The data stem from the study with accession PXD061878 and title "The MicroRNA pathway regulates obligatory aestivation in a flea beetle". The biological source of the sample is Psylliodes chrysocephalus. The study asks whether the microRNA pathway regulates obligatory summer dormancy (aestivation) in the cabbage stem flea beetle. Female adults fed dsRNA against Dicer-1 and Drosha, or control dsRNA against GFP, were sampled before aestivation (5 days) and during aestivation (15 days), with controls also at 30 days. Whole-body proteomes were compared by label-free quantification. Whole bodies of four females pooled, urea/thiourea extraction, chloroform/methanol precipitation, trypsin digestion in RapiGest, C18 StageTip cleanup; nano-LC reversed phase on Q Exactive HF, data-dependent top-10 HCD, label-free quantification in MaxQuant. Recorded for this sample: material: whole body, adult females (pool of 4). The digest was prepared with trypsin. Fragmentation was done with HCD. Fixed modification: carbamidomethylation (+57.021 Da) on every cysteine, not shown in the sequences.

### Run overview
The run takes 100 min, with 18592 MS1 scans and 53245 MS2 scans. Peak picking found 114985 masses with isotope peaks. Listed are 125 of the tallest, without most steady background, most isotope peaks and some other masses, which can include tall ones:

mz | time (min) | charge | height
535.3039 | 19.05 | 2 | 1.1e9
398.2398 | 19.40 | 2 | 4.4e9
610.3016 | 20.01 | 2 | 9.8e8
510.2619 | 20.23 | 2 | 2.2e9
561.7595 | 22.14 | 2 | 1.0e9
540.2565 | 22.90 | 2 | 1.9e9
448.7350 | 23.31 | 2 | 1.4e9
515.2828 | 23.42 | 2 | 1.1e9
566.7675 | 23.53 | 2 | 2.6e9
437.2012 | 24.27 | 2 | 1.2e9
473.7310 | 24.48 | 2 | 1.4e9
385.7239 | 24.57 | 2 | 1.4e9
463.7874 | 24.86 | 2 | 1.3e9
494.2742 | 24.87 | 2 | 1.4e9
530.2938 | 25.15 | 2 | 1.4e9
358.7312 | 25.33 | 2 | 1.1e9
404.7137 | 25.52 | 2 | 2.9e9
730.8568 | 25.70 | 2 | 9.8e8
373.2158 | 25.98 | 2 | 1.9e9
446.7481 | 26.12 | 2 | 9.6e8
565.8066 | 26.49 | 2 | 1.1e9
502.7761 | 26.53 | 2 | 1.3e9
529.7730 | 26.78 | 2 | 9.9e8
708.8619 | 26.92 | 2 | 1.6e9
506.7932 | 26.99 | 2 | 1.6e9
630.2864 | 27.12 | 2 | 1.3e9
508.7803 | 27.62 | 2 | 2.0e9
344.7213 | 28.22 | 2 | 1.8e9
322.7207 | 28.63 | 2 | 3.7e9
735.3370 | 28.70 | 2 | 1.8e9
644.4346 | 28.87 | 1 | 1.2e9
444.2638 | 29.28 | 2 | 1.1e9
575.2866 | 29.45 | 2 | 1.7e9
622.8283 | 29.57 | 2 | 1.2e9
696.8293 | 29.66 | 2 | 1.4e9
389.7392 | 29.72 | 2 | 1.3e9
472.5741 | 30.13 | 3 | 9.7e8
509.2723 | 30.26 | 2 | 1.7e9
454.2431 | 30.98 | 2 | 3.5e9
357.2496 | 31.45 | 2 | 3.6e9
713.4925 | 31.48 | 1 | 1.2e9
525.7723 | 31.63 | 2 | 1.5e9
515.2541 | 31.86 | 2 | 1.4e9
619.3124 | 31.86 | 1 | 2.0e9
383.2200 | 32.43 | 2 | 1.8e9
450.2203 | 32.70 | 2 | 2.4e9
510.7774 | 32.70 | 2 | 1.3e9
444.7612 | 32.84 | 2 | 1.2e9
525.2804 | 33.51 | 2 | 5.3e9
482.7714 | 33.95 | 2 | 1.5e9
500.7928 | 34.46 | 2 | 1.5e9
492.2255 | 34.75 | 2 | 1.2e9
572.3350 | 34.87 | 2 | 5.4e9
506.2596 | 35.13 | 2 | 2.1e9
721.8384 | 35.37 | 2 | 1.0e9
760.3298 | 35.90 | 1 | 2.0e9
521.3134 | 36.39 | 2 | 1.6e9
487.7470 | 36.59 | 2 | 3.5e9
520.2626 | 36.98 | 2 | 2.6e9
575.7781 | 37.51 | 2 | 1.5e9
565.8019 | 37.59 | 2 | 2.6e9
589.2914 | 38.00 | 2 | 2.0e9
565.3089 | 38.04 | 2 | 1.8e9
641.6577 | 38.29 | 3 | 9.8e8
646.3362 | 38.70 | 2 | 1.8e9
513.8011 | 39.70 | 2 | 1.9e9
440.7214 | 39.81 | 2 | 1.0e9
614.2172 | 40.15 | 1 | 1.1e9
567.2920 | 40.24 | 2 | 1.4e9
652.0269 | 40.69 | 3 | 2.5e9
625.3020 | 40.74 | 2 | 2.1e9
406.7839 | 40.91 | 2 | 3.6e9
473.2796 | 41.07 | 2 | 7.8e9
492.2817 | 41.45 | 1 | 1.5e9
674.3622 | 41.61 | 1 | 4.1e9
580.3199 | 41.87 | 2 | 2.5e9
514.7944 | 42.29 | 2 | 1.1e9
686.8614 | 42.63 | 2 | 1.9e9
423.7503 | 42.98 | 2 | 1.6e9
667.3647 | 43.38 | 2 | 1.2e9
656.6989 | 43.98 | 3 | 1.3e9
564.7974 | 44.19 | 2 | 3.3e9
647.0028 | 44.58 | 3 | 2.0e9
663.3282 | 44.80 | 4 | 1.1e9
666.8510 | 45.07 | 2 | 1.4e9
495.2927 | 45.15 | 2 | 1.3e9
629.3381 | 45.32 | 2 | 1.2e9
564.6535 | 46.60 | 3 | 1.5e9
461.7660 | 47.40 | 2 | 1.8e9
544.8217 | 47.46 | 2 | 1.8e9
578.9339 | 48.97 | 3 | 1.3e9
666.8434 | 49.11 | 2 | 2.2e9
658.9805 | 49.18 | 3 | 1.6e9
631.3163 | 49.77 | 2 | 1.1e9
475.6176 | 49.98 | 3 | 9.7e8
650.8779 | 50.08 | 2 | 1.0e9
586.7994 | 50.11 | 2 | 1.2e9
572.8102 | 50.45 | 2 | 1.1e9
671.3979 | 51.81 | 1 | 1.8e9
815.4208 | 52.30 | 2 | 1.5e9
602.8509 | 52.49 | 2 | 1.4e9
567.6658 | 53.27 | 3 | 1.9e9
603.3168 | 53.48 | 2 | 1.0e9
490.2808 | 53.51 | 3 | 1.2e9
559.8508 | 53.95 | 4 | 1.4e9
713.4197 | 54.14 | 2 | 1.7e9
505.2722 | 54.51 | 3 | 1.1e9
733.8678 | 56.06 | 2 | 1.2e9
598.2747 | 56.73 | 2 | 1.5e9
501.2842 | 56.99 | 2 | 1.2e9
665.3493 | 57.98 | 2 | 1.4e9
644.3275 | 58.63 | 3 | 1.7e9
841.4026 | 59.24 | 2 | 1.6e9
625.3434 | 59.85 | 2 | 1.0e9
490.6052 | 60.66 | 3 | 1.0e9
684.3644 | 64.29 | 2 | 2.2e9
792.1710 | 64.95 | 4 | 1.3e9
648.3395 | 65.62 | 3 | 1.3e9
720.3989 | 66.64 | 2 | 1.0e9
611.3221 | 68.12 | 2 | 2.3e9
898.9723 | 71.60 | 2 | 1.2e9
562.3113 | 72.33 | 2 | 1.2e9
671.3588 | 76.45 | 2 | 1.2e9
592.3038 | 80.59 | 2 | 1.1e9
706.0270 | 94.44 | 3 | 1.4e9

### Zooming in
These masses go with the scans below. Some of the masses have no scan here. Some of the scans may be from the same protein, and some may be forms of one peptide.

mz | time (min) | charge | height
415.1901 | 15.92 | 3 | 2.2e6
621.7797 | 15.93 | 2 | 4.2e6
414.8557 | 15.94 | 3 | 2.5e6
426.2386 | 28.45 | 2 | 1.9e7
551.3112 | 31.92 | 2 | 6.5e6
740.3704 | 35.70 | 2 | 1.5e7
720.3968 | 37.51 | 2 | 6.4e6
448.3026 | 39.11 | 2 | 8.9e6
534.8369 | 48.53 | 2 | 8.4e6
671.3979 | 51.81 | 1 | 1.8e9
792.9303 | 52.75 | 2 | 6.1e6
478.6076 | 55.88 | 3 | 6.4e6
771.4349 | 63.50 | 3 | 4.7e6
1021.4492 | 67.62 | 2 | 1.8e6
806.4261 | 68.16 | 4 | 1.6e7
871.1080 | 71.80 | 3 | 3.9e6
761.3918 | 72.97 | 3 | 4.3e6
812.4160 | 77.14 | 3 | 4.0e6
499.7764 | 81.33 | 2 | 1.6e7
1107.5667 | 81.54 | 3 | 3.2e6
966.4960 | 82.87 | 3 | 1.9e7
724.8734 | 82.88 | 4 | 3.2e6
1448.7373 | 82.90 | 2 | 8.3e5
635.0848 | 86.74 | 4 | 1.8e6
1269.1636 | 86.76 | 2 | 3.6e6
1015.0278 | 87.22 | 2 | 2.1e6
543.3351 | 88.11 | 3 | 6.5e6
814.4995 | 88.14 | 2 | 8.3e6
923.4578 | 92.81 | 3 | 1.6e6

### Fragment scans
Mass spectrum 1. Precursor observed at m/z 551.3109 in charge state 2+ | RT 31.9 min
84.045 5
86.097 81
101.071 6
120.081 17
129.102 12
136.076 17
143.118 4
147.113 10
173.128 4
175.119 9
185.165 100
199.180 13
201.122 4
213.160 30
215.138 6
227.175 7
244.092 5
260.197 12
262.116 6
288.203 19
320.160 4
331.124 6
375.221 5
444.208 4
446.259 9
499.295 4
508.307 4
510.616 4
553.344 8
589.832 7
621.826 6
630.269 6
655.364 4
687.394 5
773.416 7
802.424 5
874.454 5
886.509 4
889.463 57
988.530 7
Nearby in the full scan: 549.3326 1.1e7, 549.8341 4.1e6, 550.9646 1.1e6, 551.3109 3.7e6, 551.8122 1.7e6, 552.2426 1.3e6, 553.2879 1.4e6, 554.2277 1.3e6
Peak labels: y1 (147.113); y2 (260.197); y3 (375.221); y4 (446.259); y7 (802.424); y8 (889.463); y9 (988.530); b2 (213.160); y1-H2O (129.102); a2 (185.165); DQ internal (244.092); SDQ internal (331.124); SDQI internal (444.208); imm(Q-NH3) (84.045); imm(L/I) (86.097); imm(Q) (101.071)
Peptide call: IVSDQIADLK - 0.99

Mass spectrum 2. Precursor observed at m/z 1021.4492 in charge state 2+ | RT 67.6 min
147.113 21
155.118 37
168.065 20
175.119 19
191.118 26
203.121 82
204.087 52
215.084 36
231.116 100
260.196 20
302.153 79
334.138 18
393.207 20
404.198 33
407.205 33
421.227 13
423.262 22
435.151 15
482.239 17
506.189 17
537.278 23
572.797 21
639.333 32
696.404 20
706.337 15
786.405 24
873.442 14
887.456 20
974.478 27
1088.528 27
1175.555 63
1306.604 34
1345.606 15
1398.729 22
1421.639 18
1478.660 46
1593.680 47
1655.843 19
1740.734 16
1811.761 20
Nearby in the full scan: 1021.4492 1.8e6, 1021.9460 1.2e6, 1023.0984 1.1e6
Peak labels: y1 (147.113); y2 (260.196); y3 (423.262); y5 (639.333); y6 (786.405); y7 (887.456); y8 (974.478); y9 (1088.528); y10 (1175.555); y11 (1306.604); y12 (1421.639); y13 (1478.660); y14 (1593.680); y15 (1740.734); y16 (1811.761); b2 (231.116); b3 (302.153); a2 (203.121); AFD internal (334.138); FDGD internal (435.151)
Peptide call: VMAFDGDMSNSTFSEYLK - 0.99

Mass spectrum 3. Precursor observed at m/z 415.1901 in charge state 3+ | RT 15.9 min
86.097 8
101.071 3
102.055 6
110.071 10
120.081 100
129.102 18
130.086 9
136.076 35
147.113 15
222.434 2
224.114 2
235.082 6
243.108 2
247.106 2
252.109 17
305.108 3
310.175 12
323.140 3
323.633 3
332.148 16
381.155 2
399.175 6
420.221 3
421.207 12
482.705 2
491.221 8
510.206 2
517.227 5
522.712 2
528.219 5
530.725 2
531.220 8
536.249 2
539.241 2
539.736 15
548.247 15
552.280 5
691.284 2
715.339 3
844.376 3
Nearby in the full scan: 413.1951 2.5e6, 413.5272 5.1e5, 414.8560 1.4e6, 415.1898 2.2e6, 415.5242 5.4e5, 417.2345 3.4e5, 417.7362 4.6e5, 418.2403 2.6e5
Peak labels: y1 (147.113); y2 (310.175); y4 (552.280); y5 (715.339); y6 (844.376); y7²⁺ (491.221); y8²⁺ (548.247); b3 (399.175); b4 (528.219); b5 (691.284); y1-H2O (129.102); y1-NH3 (130.086); y3-H2O (420.221); y3-NH3 (421.207); y7-NH3²⁺ (482.705); y8-H2O²⁺ (539.241); y8-NH3²⁺ (539.736); b4-H2O (510.206); NH-CO internal (224.114); NQ internal (243.108); NH internal (252.109); imm(Q) (101.071); imm(E) (102.055); imm(H) (110.071); imm(F) (120.081); imm(Y) (136.076)
Peptide call: FNHEYNQYK with an M+1 precursor - 0.99

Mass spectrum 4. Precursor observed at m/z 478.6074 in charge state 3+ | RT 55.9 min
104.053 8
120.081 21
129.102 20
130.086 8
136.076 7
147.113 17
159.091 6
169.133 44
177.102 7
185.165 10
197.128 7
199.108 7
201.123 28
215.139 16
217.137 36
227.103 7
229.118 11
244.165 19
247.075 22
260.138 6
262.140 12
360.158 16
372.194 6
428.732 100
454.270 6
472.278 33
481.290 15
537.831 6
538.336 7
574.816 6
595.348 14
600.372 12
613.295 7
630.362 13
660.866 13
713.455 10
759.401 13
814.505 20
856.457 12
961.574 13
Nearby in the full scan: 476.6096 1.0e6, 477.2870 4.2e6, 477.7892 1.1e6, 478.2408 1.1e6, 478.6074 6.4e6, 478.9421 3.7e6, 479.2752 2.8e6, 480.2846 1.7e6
Peak labels: y1 (147.113); y2 (262.140); y4 (472.278); y5 (600.372); y6 (713.455); y7 (814.505); y8 (961.574); y8²⁺ (481.290); y9²⁺ (537.831); y10²⁺ (595.348); y11²⁺ (660.866); b3 (360.158); y1-H2O (129.102); y1-NH3 (130.086); y4-H2O (454.270); a2 (217.137); TI-H2O internal (197.128); DL-CO internal (201.123); TI internal (215.139); DL internal (229.118); MD internal (247.075); imm(M) (104.053); imm(F) (120.081); y9²⁺ M+1 (538.336)
Peptide call: IMDLFTIKPIDK - 0.99

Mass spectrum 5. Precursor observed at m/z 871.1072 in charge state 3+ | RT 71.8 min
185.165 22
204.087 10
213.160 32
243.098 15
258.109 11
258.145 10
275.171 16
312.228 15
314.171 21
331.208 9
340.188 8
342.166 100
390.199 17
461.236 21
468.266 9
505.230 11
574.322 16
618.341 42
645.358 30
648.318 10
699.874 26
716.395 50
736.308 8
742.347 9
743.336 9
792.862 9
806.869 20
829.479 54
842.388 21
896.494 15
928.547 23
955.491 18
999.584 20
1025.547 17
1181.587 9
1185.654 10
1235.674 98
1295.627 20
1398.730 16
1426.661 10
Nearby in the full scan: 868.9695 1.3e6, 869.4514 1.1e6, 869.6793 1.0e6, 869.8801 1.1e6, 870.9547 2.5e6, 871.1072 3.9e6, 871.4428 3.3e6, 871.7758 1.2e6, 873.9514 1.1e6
Peak labels: y2 (275.171); y3 (390.199); y4 (461.236); y5 (574.322); y6 (645.358); y7 (716.395); y8 (829.479); y9 (928.547); y10 (999.584); y12 (1185.654); b2 (213.160); b3 (312.228); b8 (955.491); b10 (1181.587); b12 (1295.627); b12²⁺ (648.318); b13 (1426.661); b14²⁺ (742.347); b15²⁺ (806.869); b16²⁺ (842.388); y2-NH3 (258.145); a2 (185.165); GEA internal (258.109)
Peptide call: VLVVEDHYPEGGMGEAVLAALADQK - 0.99

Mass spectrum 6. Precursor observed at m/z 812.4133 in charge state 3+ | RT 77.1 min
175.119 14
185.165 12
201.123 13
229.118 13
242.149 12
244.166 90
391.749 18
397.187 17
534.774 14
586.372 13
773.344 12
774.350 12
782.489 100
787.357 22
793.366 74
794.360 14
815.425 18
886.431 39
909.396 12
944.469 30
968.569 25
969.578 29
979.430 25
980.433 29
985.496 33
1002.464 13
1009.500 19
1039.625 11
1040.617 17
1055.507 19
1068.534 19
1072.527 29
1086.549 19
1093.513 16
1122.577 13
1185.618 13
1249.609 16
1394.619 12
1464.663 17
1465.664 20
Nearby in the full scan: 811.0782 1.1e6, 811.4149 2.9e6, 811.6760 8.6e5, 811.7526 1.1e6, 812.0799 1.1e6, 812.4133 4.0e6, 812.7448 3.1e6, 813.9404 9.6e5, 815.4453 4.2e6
Peak labels: y2 (244.166); y7 (815.425); y8 (944.469); y9 (1072.527); y10 (1185.618); b6 (787.357); b7 (886.431); b8 (985.496); b9 (1086.549); b10 (1249.609); y9-NH3 (1055.507); b9-H2O (1068.534); b9-H2O²⁺ (534.774); VT internal (201.123); LD internal (229.118); LQ internal (242.149)
Peptide call: KDELDWVVTYLQEENNTLPK with an M+1 precursor - 0.90

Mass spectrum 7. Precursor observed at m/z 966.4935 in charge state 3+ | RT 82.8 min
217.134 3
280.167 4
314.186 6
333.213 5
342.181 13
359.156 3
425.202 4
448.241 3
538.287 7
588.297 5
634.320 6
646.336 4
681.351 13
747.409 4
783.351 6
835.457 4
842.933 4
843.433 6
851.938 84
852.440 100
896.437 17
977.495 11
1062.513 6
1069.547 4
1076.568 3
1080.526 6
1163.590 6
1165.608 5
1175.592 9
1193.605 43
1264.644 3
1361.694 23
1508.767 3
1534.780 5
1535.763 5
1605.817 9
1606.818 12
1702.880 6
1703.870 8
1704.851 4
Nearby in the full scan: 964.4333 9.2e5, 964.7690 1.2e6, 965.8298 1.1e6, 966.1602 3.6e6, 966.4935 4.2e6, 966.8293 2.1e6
Peak labels: y3 (333.213); y4 (448.241); y5 (634.320); y6 (747.409); y8 (977.495); y9 (1076.568); y10 (1163.590); y11 (1264.644); y12 (1361.694); y12²⁺ (681.351); y13 (1508.767); y14 (1605.817); y15 (1702.880); y15²⁺ (851.938); b3 (359.156); b7 (783.351); b8 (896.437); b10 (1080.526); b11 (1193.605); b14 (1534.780); y15-H2O²⁺ (842.933); y15-NH3²⁺ (843.433); b10-H2O (1062.513); b11-H2O (1175.592); b11-H2O²⁺ (588.297); a11 (1165.608); PPF internal (342.181); PPTE internal (425.202); PPTEL internal (538.287); y15²⁺ M+1 (852.440); y14 M+1 (1606.818); y15 M+1 (1703.870)
Peptide call: KDDPPTELPSLPPFPTSVTELWDSVK with an M+2 precursor - 0.99

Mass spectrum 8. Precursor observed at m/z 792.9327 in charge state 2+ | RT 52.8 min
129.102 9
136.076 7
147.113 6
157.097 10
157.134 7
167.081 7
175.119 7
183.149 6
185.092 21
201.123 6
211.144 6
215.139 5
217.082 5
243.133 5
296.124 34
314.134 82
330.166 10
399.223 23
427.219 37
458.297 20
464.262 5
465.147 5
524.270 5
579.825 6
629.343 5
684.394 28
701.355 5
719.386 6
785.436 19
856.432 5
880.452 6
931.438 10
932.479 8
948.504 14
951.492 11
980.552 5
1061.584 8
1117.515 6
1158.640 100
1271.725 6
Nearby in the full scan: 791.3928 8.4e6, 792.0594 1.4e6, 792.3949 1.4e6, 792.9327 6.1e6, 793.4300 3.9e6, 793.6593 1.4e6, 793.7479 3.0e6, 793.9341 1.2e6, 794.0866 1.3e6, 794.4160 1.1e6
Peak labels: y1 (147.113); y4 (458.297); y6 (684.394); y7 (785.436); y8 (948.504); y9 (1061.584); y10 (1158.640); y10²⁺ (579.825); y11 (1271.725); b2 (185.092); b3 (314.134); b4 (427.219); b5 (524.270); y1-H2O (129.102); b2-H2O (167.081); b3-H2O (296.124); a2 (157.097); a4 (399.223); LP-CO internal (183.149); LP internal (211.144); TL internal (215.139); SE internal (217.082); EL internal (243.133); SEL internal (330.166); PLYTPE internal (701.355); imm(Y) (136.076)
Peptide call: PSELPLYTPEPTLK - 0.99

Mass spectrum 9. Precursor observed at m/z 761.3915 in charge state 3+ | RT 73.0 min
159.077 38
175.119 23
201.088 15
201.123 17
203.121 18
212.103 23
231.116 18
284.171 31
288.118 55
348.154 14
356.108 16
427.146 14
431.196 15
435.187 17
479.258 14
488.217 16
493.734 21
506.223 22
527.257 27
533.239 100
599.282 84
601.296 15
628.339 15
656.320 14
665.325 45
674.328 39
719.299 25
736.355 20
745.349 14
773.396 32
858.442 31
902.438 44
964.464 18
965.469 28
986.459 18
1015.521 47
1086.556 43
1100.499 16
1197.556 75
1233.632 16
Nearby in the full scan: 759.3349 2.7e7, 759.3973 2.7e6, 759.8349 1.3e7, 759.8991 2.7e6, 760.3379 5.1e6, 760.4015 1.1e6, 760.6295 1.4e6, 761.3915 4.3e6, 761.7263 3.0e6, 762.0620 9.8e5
Peak labels: y4 (533.239); y6 (719.299); y9 (986.459); y9²⁺ (493.734); y11 (1100.499); y12 (1197.556); y12²⁺ (599.282); b2 (231.116); b4 (431.196); b6 (601.296); b8 (745.349); b9 (858.442); a2 (203.121); PGG internal (212.103); PGGPGL internal (479.258)
Peptide call: VMEAVASGLLLPGGPGLADPCEK with an M+1 precursor - 0.90

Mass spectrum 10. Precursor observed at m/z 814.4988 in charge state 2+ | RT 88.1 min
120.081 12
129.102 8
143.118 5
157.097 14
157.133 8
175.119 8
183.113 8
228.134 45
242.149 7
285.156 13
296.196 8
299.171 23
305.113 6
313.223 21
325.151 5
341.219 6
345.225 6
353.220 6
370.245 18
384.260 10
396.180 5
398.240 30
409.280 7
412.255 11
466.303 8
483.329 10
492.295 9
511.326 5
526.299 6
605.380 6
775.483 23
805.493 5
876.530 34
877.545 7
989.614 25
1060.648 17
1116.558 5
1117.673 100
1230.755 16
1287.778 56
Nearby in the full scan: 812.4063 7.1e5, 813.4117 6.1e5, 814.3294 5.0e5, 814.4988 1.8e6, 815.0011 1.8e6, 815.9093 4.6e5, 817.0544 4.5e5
Peak labels: y1 (175.119); y3 (345.225); y4 (492.295); y5 (605.380); y7 (775.483); y8 (876.530); y9 (989.614); y10 (1060.648); y11 (1117.673); y12 (1230.755); y13 (1287.778); b2 (157.097); b3 (228.134); b4 (341.219); b5 (398.240); b6 (511.326); a2 (129.102); a4 (313.223); a5 (370.245); a6 (483.329); precursor-H2O²⁺ (805.493); GAI internal (242.149); GAIG internal (299.171); imm(F) (120.081)
Peptide call: VGAIGIGALTGLIFGLR - 0.99

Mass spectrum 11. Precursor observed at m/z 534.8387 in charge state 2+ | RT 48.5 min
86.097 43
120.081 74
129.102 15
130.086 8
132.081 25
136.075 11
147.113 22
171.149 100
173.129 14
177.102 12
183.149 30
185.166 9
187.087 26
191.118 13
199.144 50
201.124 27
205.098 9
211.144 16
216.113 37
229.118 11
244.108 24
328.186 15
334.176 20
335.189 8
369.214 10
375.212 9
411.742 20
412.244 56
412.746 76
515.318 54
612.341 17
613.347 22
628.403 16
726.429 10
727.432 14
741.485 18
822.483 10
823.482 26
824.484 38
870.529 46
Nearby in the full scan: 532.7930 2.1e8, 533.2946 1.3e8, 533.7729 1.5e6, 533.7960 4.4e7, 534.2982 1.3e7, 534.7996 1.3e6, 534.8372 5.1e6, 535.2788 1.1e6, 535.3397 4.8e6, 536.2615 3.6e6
Peak labels: y1 (147.113); y5 (515.318); y6 (628.403); y7 (741.485); y8 (870.529); b2 (199.144); b3 (328.186); y1-H2O (129.102); y1-NH3 (130.086); a2 (171.149); LPSA internal (369.214); imm(L/I) (86.097)
Peptide call: VVELLPSALK - 0.99

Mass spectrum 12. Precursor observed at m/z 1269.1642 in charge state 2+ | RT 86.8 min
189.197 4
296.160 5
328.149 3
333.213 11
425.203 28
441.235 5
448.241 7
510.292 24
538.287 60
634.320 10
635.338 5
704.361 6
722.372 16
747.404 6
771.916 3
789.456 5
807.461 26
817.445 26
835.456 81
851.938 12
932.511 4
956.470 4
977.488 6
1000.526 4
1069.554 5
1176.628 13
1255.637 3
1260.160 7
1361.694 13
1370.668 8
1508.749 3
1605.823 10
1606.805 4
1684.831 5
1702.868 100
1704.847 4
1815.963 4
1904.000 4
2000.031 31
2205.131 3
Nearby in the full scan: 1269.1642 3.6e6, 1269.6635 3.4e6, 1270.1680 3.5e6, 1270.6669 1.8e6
Peak labels: y3 (333.213); y4 (448.241); y5 (634.320); y6 (747.404); y8 (977.488); y12 (1361.694); y13 (1508.749); y14 (1605.823); y15 (1702.868); y15²⁺ (851.938); y16 (1815.963); y18 (2000.031); y18²⁺ (1000.526); b3 (296.160); b4 (425.203); b5 (538.287); b6 (635.338); b7 (722.372); b8 (835.456); b9 (932.511); b11 (1176.628); b18 (1904.000); b20 (2205.131); b7-H2O (704.361); b8-H2O (817.445); a5 (510.292); a8 (807.461); precursor-H2O²⁺ (1260.160); PTE internal (328.149); PTEL internal (441.235)
Peptide call: PPTELPSLPPFPTSVTELWDSVK - 0.99

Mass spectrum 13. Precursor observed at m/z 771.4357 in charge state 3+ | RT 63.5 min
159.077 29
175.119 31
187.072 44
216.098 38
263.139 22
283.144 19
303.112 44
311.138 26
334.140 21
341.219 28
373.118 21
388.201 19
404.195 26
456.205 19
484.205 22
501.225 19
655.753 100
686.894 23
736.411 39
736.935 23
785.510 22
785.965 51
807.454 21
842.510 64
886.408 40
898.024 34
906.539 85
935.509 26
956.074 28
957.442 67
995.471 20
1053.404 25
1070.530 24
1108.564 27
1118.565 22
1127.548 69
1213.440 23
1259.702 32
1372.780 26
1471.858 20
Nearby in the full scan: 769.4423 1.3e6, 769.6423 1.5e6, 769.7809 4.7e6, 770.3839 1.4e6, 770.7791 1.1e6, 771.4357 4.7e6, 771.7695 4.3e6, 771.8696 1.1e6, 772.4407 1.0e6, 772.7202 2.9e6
Peak labels: y7 (785.510); y11 (1259.702); y12 (1372.780); y12²⁺ (686.894); y13 (1471.858); y14²⁺ (785.965); y15²⁺ (842.510); y16²⁺ (906.539); y17²⁺ (956.074); b2 (187.072); b5 (501.225); y16-NH3²⁺ (898.024); b5-NH3 (484.205); a2 (159.077); VQL internal (341.219)
Peptide call: GETNVQLVVLCADKPTLTLLK - 0.90

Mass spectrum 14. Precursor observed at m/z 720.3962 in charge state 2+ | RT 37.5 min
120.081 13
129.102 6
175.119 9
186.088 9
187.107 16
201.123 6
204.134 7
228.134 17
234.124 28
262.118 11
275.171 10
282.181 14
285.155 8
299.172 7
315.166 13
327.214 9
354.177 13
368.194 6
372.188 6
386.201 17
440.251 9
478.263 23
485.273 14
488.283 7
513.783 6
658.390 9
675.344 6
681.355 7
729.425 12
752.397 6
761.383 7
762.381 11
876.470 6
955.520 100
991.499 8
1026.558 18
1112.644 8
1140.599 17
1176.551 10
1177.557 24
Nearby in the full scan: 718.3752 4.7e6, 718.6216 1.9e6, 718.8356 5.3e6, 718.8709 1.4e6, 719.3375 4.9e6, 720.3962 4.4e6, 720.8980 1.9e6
Peak labels: y2 (204.134); y3 (275.171); y5 (488.283); y7 (658.390); y8 (729.425); y10 (955.520); y10²⁺ (478.263); y11 (1026.558); y11²⁺ (513.783); y12 (1140.599); b2 (187.107); b5 (485.273); y1-H2O (129.102); b3-H2O (282.181); NA internal (186.088); SI internal (201.123); IN internal (228.134); GLN internal (285.155); INA internal (299.172); SIN internal (315.166); SINA internal (386.201)
Peptide call: VSINAPEAGLNVAGK - 0.99

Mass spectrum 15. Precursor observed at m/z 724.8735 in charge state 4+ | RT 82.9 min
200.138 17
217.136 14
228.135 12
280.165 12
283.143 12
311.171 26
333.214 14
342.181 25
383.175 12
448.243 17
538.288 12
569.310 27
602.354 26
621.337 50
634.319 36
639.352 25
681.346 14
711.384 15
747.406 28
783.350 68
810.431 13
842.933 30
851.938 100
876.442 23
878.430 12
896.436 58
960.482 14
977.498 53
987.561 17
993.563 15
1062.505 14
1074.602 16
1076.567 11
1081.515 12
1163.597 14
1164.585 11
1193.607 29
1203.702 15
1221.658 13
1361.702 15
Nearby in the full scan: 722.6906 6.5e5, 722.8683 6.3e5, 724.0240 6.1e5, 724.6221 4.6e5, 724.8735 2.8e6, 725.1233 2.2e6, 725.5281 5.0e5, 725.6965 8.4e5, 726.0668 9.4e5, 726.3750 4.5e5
Peak labels: y3 (333.214); y4 (448.243); y5 (634.319); y6 (747.406); y7 (876.442); y8 (977.498); y9 (1076.567); y10 (1163.597); y12 (1361.702); y12²⁺ (681.346); y15²⁺ (851.938); b7 (783.350); b8 (896.436); b11 (1193.607); y8-NH3 (960.482); y15-H2O²⁺ (842.933); b7-H2O²⁺ (383.175); b8-H2O (878.430); b10-H2O (1062.505); PPF internal (342.181); PPTEL internal (538.288); PSLPPF internal (639.352)
Peptide call: KDDPPTELPSLPPFPTSVTELWDSVK with an M+1 precursor - 0.90

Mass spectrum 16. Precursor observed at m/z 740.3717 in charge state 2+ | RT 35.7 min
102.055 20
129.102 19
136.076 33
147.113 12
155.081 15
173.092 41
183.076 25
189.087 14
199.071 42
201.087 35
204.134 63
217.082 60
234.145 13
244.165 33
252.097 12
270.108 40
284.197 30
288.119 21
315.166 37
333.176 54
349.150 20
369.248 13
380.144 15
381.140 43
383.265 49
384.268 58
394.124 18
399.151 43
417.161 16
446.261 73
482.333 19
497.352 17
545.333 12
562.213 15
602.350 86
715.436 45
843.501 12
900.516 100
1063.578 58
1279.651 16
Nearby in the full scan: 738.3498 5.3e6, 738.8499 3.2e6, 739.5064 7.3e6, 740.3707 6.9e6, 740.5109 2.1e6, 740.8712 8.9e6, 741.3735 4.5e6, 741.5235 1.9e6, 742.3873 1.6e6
Peak labels: y1 (147.113); y2 (204.134); y3 (333.176); y4 (446.261); y5 (545.333); y6 (602.350); y7 (715.436); y8 (843.501); y9 (900.516); y10 (1063.578); y12 (1279.651); b2 (201.087); b3 (288.119); b4 (417.161); y1-H2O (129.102); y3-H2O (315.166); b2-H2O (183.076); b3-H2O (270.108); b4-H2O (399.151); b5-H2O (562.213); a1 (102.055); a2 (173.092); SE-CO internal (189.087); SE-H2O internal (199.071); SE internal (217.082); YGQ internal (349.150); SEY internal (380.144); IGVI internal (383.265); imm(Y) (136.076)
Peptide call: EASEYGQIGVIEGK - 0.99

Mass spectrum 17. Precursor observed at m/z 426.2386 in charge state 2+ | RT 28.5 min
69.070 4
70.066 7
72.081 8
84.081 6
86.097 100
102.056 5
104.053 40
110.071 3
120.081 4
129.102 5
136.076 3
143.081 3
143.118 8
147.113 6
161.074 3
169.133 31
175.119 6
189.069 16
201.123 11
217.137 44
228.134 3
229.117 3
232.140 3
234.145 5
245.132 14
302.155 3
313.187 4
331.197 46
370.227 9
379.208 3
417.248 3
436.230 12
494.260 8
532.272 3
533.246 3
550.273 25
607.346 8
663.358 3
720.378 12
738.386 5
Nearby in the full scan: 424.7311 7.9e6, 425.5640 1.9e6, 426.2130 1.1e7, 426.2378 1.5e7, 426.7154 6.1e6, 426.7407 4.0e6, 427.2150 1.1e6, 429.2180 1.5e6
Peak labels: y1 (147.113); y2 (234.145); y3 (331.197); y4 (494.260); y5 (607.346); y6 (738.386); b2 (245.132); y1-H2O (129.102); y3-H2O (313.187); y6-H2O (720.378); a2 (217.137); imm(P) (70.066); imm(K-NH3) (84.081); imm(L/I) (86.097); imm(M) (104.053); imm(Y) (136.076)
Peptide call: IMLYPSK - 0.99
Apparently also in the isolation window: MGINGFGR (2+, m/z 426.21): y1 (175.119); b2 (189.069); y2 (232.140); b3 (302.155); y3 (379.208); y4 (436.230); y5 (550.273); y6 (663.358)

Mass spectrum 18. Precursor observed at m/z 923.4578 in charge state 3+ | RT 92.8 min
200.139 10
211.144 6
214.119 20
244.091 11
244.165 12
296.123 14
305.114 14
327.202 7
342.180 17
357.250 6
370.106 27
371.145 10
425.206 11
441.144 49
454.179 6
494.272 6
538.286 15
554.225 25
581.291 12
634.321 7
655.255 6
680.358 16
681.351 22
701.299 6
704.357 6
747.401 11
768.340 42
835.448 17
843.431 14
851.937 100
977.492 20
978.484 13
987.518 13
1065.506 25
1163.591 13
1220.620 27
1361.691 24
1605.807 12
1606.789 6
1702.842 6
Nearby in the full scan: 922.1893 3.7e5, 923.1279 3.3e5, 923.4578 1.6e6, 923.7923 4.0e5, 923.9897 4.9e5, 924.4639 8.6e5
Peak labels: y5 (634.321); y6 (747.401); y8 (977.492); y10 (1163.591); y12 (1361.691); y12²⁺ (681.351); y14 (1605.807); y15²⁺ (851.937); b6 (655.255); b7 (768.340); b10 (1065.506); LP internal (211.144); PPF internal (342.180); PPTEL internal (538.286)
Peptide call: DDPPTELPSLPPFPTSVTELWDSVK with an M+1 precursor - 0.90

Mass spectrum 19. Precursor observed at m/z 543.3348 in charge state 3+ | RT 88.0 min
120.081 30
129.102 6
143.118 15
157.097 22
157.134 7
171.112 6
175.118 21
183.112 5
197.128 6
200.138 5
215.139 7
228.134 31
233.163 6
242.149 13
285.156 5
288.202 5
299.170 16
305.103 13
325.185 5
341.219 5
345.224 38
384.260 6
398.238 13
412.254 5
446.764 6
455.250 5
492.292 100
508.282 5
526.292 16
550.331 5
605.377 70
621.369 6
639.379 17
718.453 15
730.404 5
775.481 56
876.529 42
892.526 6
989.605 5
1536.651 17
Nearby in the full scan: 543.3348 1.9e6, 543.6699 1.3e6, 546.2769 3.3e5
Same neutral mass as scan 10, at another charge and at about the same time. Shared peaks include scan 10's b5, y1, y3, y4, y5, y7, y8 and y9.
Peak labels: y1 (175.118); y2 (288.202); y3 (345.224); y4 (492.292); y5 (605.377); y6 (718.453); y7 (775.481); y8 (876.529); y9 (989.605); b2 (157.097); b3 (228.134); b4 (341.219); b5 (398.238); b8 (639.379); b7-H2O (550.331); b8-H2O (621.369); b11-H2O (892.526); a2 (129.102); a3 (200.138); IG-CO internal (143.118); IG internal (171.112); LT-H2O internal (197.128); LT internal (215.139); GAI internal (242.149); GAIG internal (299.170); imm(F) (120.081)
Peptide call: VGAIGIGALTGLIFGLR - 0.99

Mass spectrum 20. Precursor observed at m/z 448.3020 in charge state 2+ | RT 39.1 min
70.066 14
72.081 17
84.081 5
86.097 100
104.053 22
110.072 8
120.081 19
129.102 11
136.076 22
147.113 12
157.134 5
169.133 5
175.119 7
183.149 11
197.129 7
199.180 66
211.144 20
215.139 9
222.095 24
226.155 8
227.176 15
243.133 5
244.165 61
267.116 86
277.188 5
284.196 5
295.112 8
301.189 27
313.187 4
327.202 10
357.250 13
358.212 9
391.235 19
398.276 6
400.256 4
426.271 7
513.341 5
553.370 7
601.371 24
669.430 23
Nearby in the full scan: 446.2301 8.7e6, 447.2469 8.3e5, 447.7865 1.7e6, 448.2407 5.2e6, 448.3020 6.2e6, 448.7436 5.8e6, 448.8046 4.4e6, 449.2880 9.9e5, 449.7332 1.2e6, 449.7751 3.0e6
Peak labels: y1 (147.113); y2 (244.165); y4 (400.256); y5 (513.341); y7 (669.430); b2 (227.176); b3 (284.196); b6 (553.370); y1-H2O (129.102); y2-H2O (226.155); a2 (199.180); VP-CO internal (169.133); VP internal (197.129); GVIG internal (327.202); imm(P) (70.066); imm(V) (72.081); imm(K-NH3) (84.081); imm(L/I) (86.097)
Peptide call: IIGVIGVPK - 0.99

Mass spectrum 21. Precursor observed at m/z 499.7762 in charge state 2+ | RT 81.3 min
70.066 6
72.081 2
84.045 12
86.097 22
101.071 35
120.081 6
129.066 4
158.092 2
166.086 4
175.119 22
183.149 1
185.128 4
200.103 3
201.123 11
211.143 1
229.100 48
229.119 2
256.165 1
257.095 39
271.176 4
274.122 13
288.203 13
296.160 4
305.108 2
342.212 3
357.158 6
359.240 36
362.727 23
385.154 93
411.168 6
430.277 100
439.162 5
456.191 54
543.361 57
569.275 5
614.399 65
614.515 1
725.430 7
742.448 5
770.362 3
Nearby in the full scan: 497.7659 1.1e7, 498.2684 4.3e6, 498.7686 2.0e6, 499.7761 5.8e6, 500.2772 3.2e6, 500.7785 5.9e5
Peak labels: y1 (175.119); y2 (288.203); y3 (359.240); y4 (430.277); y5 (543.361); y6 (614.399); y7 (725.430); b2 (274.122); b3 (385.154); b4 (456.191); b5 (569.275); y1-NH3 (158.092); y2-NH3 (271.176); y3-NH3 (342.212); b4-NH3 (439.162); a3 (357.158); AL internal (185.128); ALA internal (256.165); LQ(-nh3)A internal (296.160); imm(L/I) (86.097)
Peptide call: CLQ(-nh3)ALAALR - 0.65

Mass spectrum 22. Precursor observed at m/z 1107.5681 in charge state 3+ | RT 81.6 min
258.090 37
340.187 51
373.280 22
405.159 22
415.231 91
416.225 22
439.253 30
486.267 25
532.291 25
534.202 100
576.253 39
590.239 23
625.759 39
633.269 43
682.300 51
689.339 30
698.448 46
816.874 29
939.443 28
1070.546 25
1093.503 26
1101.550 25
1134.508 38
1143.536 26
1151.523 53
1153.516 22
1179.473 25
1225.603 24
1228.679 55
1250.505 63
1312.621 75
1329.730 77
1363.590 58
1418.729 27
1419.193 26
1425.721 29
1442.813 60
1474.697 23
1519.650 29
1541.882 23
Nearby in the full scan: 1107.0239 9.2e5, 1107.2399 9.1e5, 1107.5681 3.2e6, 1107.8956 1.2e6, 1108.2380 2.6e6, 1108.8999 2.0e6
Peak labels: no ion series assigned
Peptide call: none found

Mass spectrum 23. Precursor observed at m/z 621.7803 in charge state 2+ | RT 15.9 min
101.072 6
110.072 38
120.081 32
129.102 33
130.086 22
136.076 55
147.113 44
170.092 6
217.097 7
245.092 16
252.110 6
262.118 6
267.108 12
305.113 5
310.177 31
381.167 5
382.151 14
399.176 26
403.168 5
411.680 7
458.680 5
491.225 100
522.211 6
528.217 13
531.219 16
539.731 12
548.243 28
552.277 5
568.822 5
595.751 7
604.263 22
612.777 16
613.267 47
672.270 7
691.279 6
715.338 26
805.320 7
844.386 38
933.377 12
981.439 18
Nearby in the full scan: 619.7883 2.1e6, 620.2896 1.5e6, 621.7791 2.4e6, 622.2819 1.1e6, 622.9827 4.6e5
Peak labels: y1 (147.113); y2 (310.177); y4 (552.277); y5 (715.338); y6 (844.386); y7 (981.439); y7²⁺ (491.225); y8²⁺ (548.243); b2 (262.118); b3 (399.176); b4 (528.217); b5 (691.279); b6 (805.320); b6²⁺ (403.168); b7 (933.377); y1-H2O (129.102); y1-NH3 (130.086); b2-NH3 (245.092); b3-H2O (381.167); b3-NH3 (382.151); b7-NH3²⁺ (458.680); b8-H2O²⁺ (539.731); precursor-H2O²⁺ (612.777); precursor-NH3²⁺ (613.267); NH internal (252.110); HE internal (267.108); imm(Q) (101.072); imm(H) (110.072); imm(F) (120.081); imm(Y) (136.076)
Peptide call: FNHEYNQYK - 0.99

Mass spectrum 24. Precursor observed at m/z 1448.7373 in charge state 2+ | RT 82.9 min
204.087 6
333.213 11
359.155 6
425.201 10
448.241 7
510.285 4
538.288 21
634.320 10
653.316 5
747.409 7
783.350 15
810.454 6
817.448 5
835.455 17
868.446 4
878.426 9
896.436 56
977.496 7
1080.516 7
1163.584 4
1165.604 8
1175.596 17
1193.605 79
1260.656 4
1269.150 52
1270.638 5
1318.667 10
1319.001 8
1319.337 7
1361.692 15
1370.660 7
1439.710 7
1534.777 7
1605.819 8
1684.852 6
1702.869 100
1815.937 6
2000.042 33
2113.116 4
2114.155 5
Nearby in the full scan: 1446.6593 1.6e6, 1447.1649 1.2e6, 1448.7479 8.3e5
Peak labels: y3 (333.213); y4 (448.241); y5 (634.320); y6 (747.409); y8 (977.496); y10 (1163.584); y12 (1361.692); y14 (1605.819); y15 (1702.869); y16 (1815.937); y18 (2000.042); y19 (2113.116); y23²⁺ (1269.150); b3 (359.155); b7 (783.350); b8 (896.436); b10 (1080.516); b11 (1193.605); b14 (1534.777); y15-H2O (1684.852); y23-NH3²⁺ (1260.656); b8-H2O (878.426); b11-H2O (1175.596); a8 (868.446); a11 (1165.604); precursor-NH3²⁺ (1439.710); PPTE internal (425.201); PPTEL internal (538.288)
Peptide call: KDDPPTELPSLPPFPTSVTELWDSVK with an M+1 precursor - 0.99

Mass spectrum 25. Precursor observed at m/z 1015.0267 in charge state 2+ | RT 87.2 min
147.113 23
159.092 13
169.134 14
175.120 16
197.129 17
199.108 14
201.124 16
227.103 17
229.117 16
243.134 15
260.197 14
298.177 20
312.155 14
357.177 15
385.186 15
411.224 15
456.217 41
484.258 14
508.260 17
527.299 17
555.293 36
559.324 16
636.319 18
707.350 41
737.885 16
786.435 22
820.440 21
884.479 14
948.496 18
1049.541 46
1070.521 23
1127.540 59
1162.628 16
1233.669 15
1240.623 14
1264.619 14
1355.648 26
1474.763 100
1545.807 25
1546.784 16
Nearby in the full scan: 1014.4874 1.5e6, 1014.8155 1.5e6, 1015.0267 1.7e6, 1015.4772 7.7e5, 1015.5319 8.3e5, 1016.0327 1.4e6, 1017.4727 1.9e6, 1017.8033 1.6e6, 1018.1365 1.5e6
Peak labels: y1 (147.113); y11 (1264.619); y13 (1474.763); y13²⁺ (737.885); y14 (1545.807); b2 (197.129); b3 (298.177); b4 (484.258); b5 (555.293); a2 (169.134); a5 (527.299); PTW internal (385.186); imm(W) (159.092)
Peptide call: VPTWAPLSSWAMELLAEK - 0.90
Apparently also in the isolation window: IIDPYLASYGVEDPEFAITQLAQTTMR (3+, m/z 1014.84): y1 (175.120); y5 (636.319); y6 (707.350); y7 (820.440); y8 (948.496); y9 (1049.541); y10 (1162.628); y11 (1233.669)

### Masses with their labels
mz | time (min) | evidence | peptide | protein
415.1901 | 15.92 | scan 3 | FNHEYNQYK with an M+1 precursor | MICOS complex subunit (A0A9P0GNQ3)
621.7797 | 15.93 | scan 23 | FNHEYNQYK | MICOS complex subunit (A0A9P0GNQ3)
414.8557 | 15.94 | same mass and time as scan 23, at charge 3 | FNHEYNQYK | MICOS complex subunit (A0A9P0GNQ3)
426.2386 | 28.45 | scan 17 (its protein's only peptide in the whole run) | IMLYPSK | Large ribosomal subunit protein eL33 (A0A9P0GG42) (rests on one peptide)
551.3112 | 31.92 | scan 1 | IVSDQIADLK | DZF domain-containing protein (A0A9P0CZX7)
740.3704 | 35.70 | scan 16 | EASEYGQIGVIEGK | MICOS complex subunit (A0A9P0GNQ3)
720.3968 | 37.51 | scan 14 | VSINAPEAGLNVAGK | DZF domain-containing protein (A0A9P0CZX7)
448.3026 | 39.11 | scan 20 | IIGVIGVPK | transketolase (A0A9P0CXY2)
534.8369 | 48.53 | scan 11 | VVELLPSALK | DZF domain-containing protein (A0A9P0CZX7)
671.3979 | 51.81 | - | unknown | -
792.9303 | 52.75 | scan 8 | PSELPLYTPEPTLK | MICOS complex subunit (A0A9P0GNQ3)
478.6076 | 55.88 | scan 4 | IMDLFTIKPIDK | transketolase (A0A9P0CXY2)
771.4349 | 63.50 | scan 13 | GETNVQLVVLCADKPTLTLLK | DZF domain-containing protein (A0A9P0CZX7)
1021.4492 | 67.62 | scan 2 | VMAFDGDMSNSTFSEYLK | transketolase (A0A9P0CXY2)
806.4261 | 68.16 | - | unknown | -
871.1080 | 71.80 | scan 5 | VLVVEDHYPEGGMGEAVLAALADQK | transketolase (A0A9P0CXY2)
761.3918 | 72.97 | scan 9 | VMEAVASGLLLPGGPGLADPCEK with an M+1 precursor | DZF domain-containing protein (A0A9P0CZX7)
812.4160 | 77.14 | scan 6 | KDELDWVVTYLQEENNTLPK with an M+1 precursor | MICOS complex subunit (A0A9P0GNQ3)
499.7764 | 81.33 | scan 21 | CLQ(-nh3)ALAALR (uncertain) | DZF domain-containing protein (A0A9P0CZX7), if the peptide is right
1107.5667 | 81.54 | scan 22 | unknown | -
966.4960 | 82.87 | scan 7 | KDDPPTELPSLPPFPTSVTELWDSVK with an M+2 precursor | MICOS complex subunit (A0A9P0GNQ3)
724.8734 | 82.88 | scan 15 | KDDPPTELPSLPPFPTSVTELWDSVK with an M+1 precursor | MICOS complex subunit (A0A9P0GNQ3)
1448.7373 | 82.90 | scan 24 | KDDPPTELPSLPPFPTSVTELWDSVK with an M+1 precursor | MICOS complex subunit (A0A9P0GNQ3)
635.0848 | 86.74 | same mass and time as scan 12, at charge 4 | PPTELPSLPPFPTSVTELWDSVK | MICOS complex subunit (A0A9P0GNQ3)
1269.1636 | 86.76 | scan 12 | PPTELPSLPPFPTSVTELWDSVK | MICOS complex subunit (A0A9P0GNQ3)
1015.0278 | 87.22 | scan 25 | VPTWAPLSSWAMELLAEK | DZF domain-containing protein (A0A9P0CZX7)
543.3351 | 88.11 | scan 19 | VGAIGIGALTGLIFGLR | MICOS complex subunit (A0A9P0GNQ3)
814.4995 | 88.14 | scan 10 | VGAIGIGALTGLIFGLR | MICOS complex subunit (A0A9P0GNQ3)
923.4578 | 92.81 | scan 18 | DDPPTELPSLPPFPTSVTELWDSVK with an M+1 precursor | MICOS complex subunit (A0A9P0GNQ3)

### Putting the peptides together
- Scans 1, 9, 11, 13, 14 and 25: 6 peptides of DZF domain-containing protein (PSYICH_LOCUS7988, A0A9P0CZX7). These scans cover residues 494-503, 570-590, 592-601, 611-625, 696-713 and 733-755 of its 840 residues. Scan 21 may belong here too.
- Scans 2, 4, 5 and 20: 4 peptides of transketolase (PSYICH_LOCUS6386, A0A9P0CXY2). These scans cover residues 333-350, 529-540, 554-578 and 584-592 of its 615 residues.
- Scans 3, 6, 7, 8, 10, 12, 15, 16, 18, 19, 23 and 24: 8 peptides of MICOS complex subunit (PSYICH_LOCUS14930, A0A9P0GNQ3). These scans cover residues 40-53, 81-89, 100-136, 161-174 and 189-214 of its 243 residues.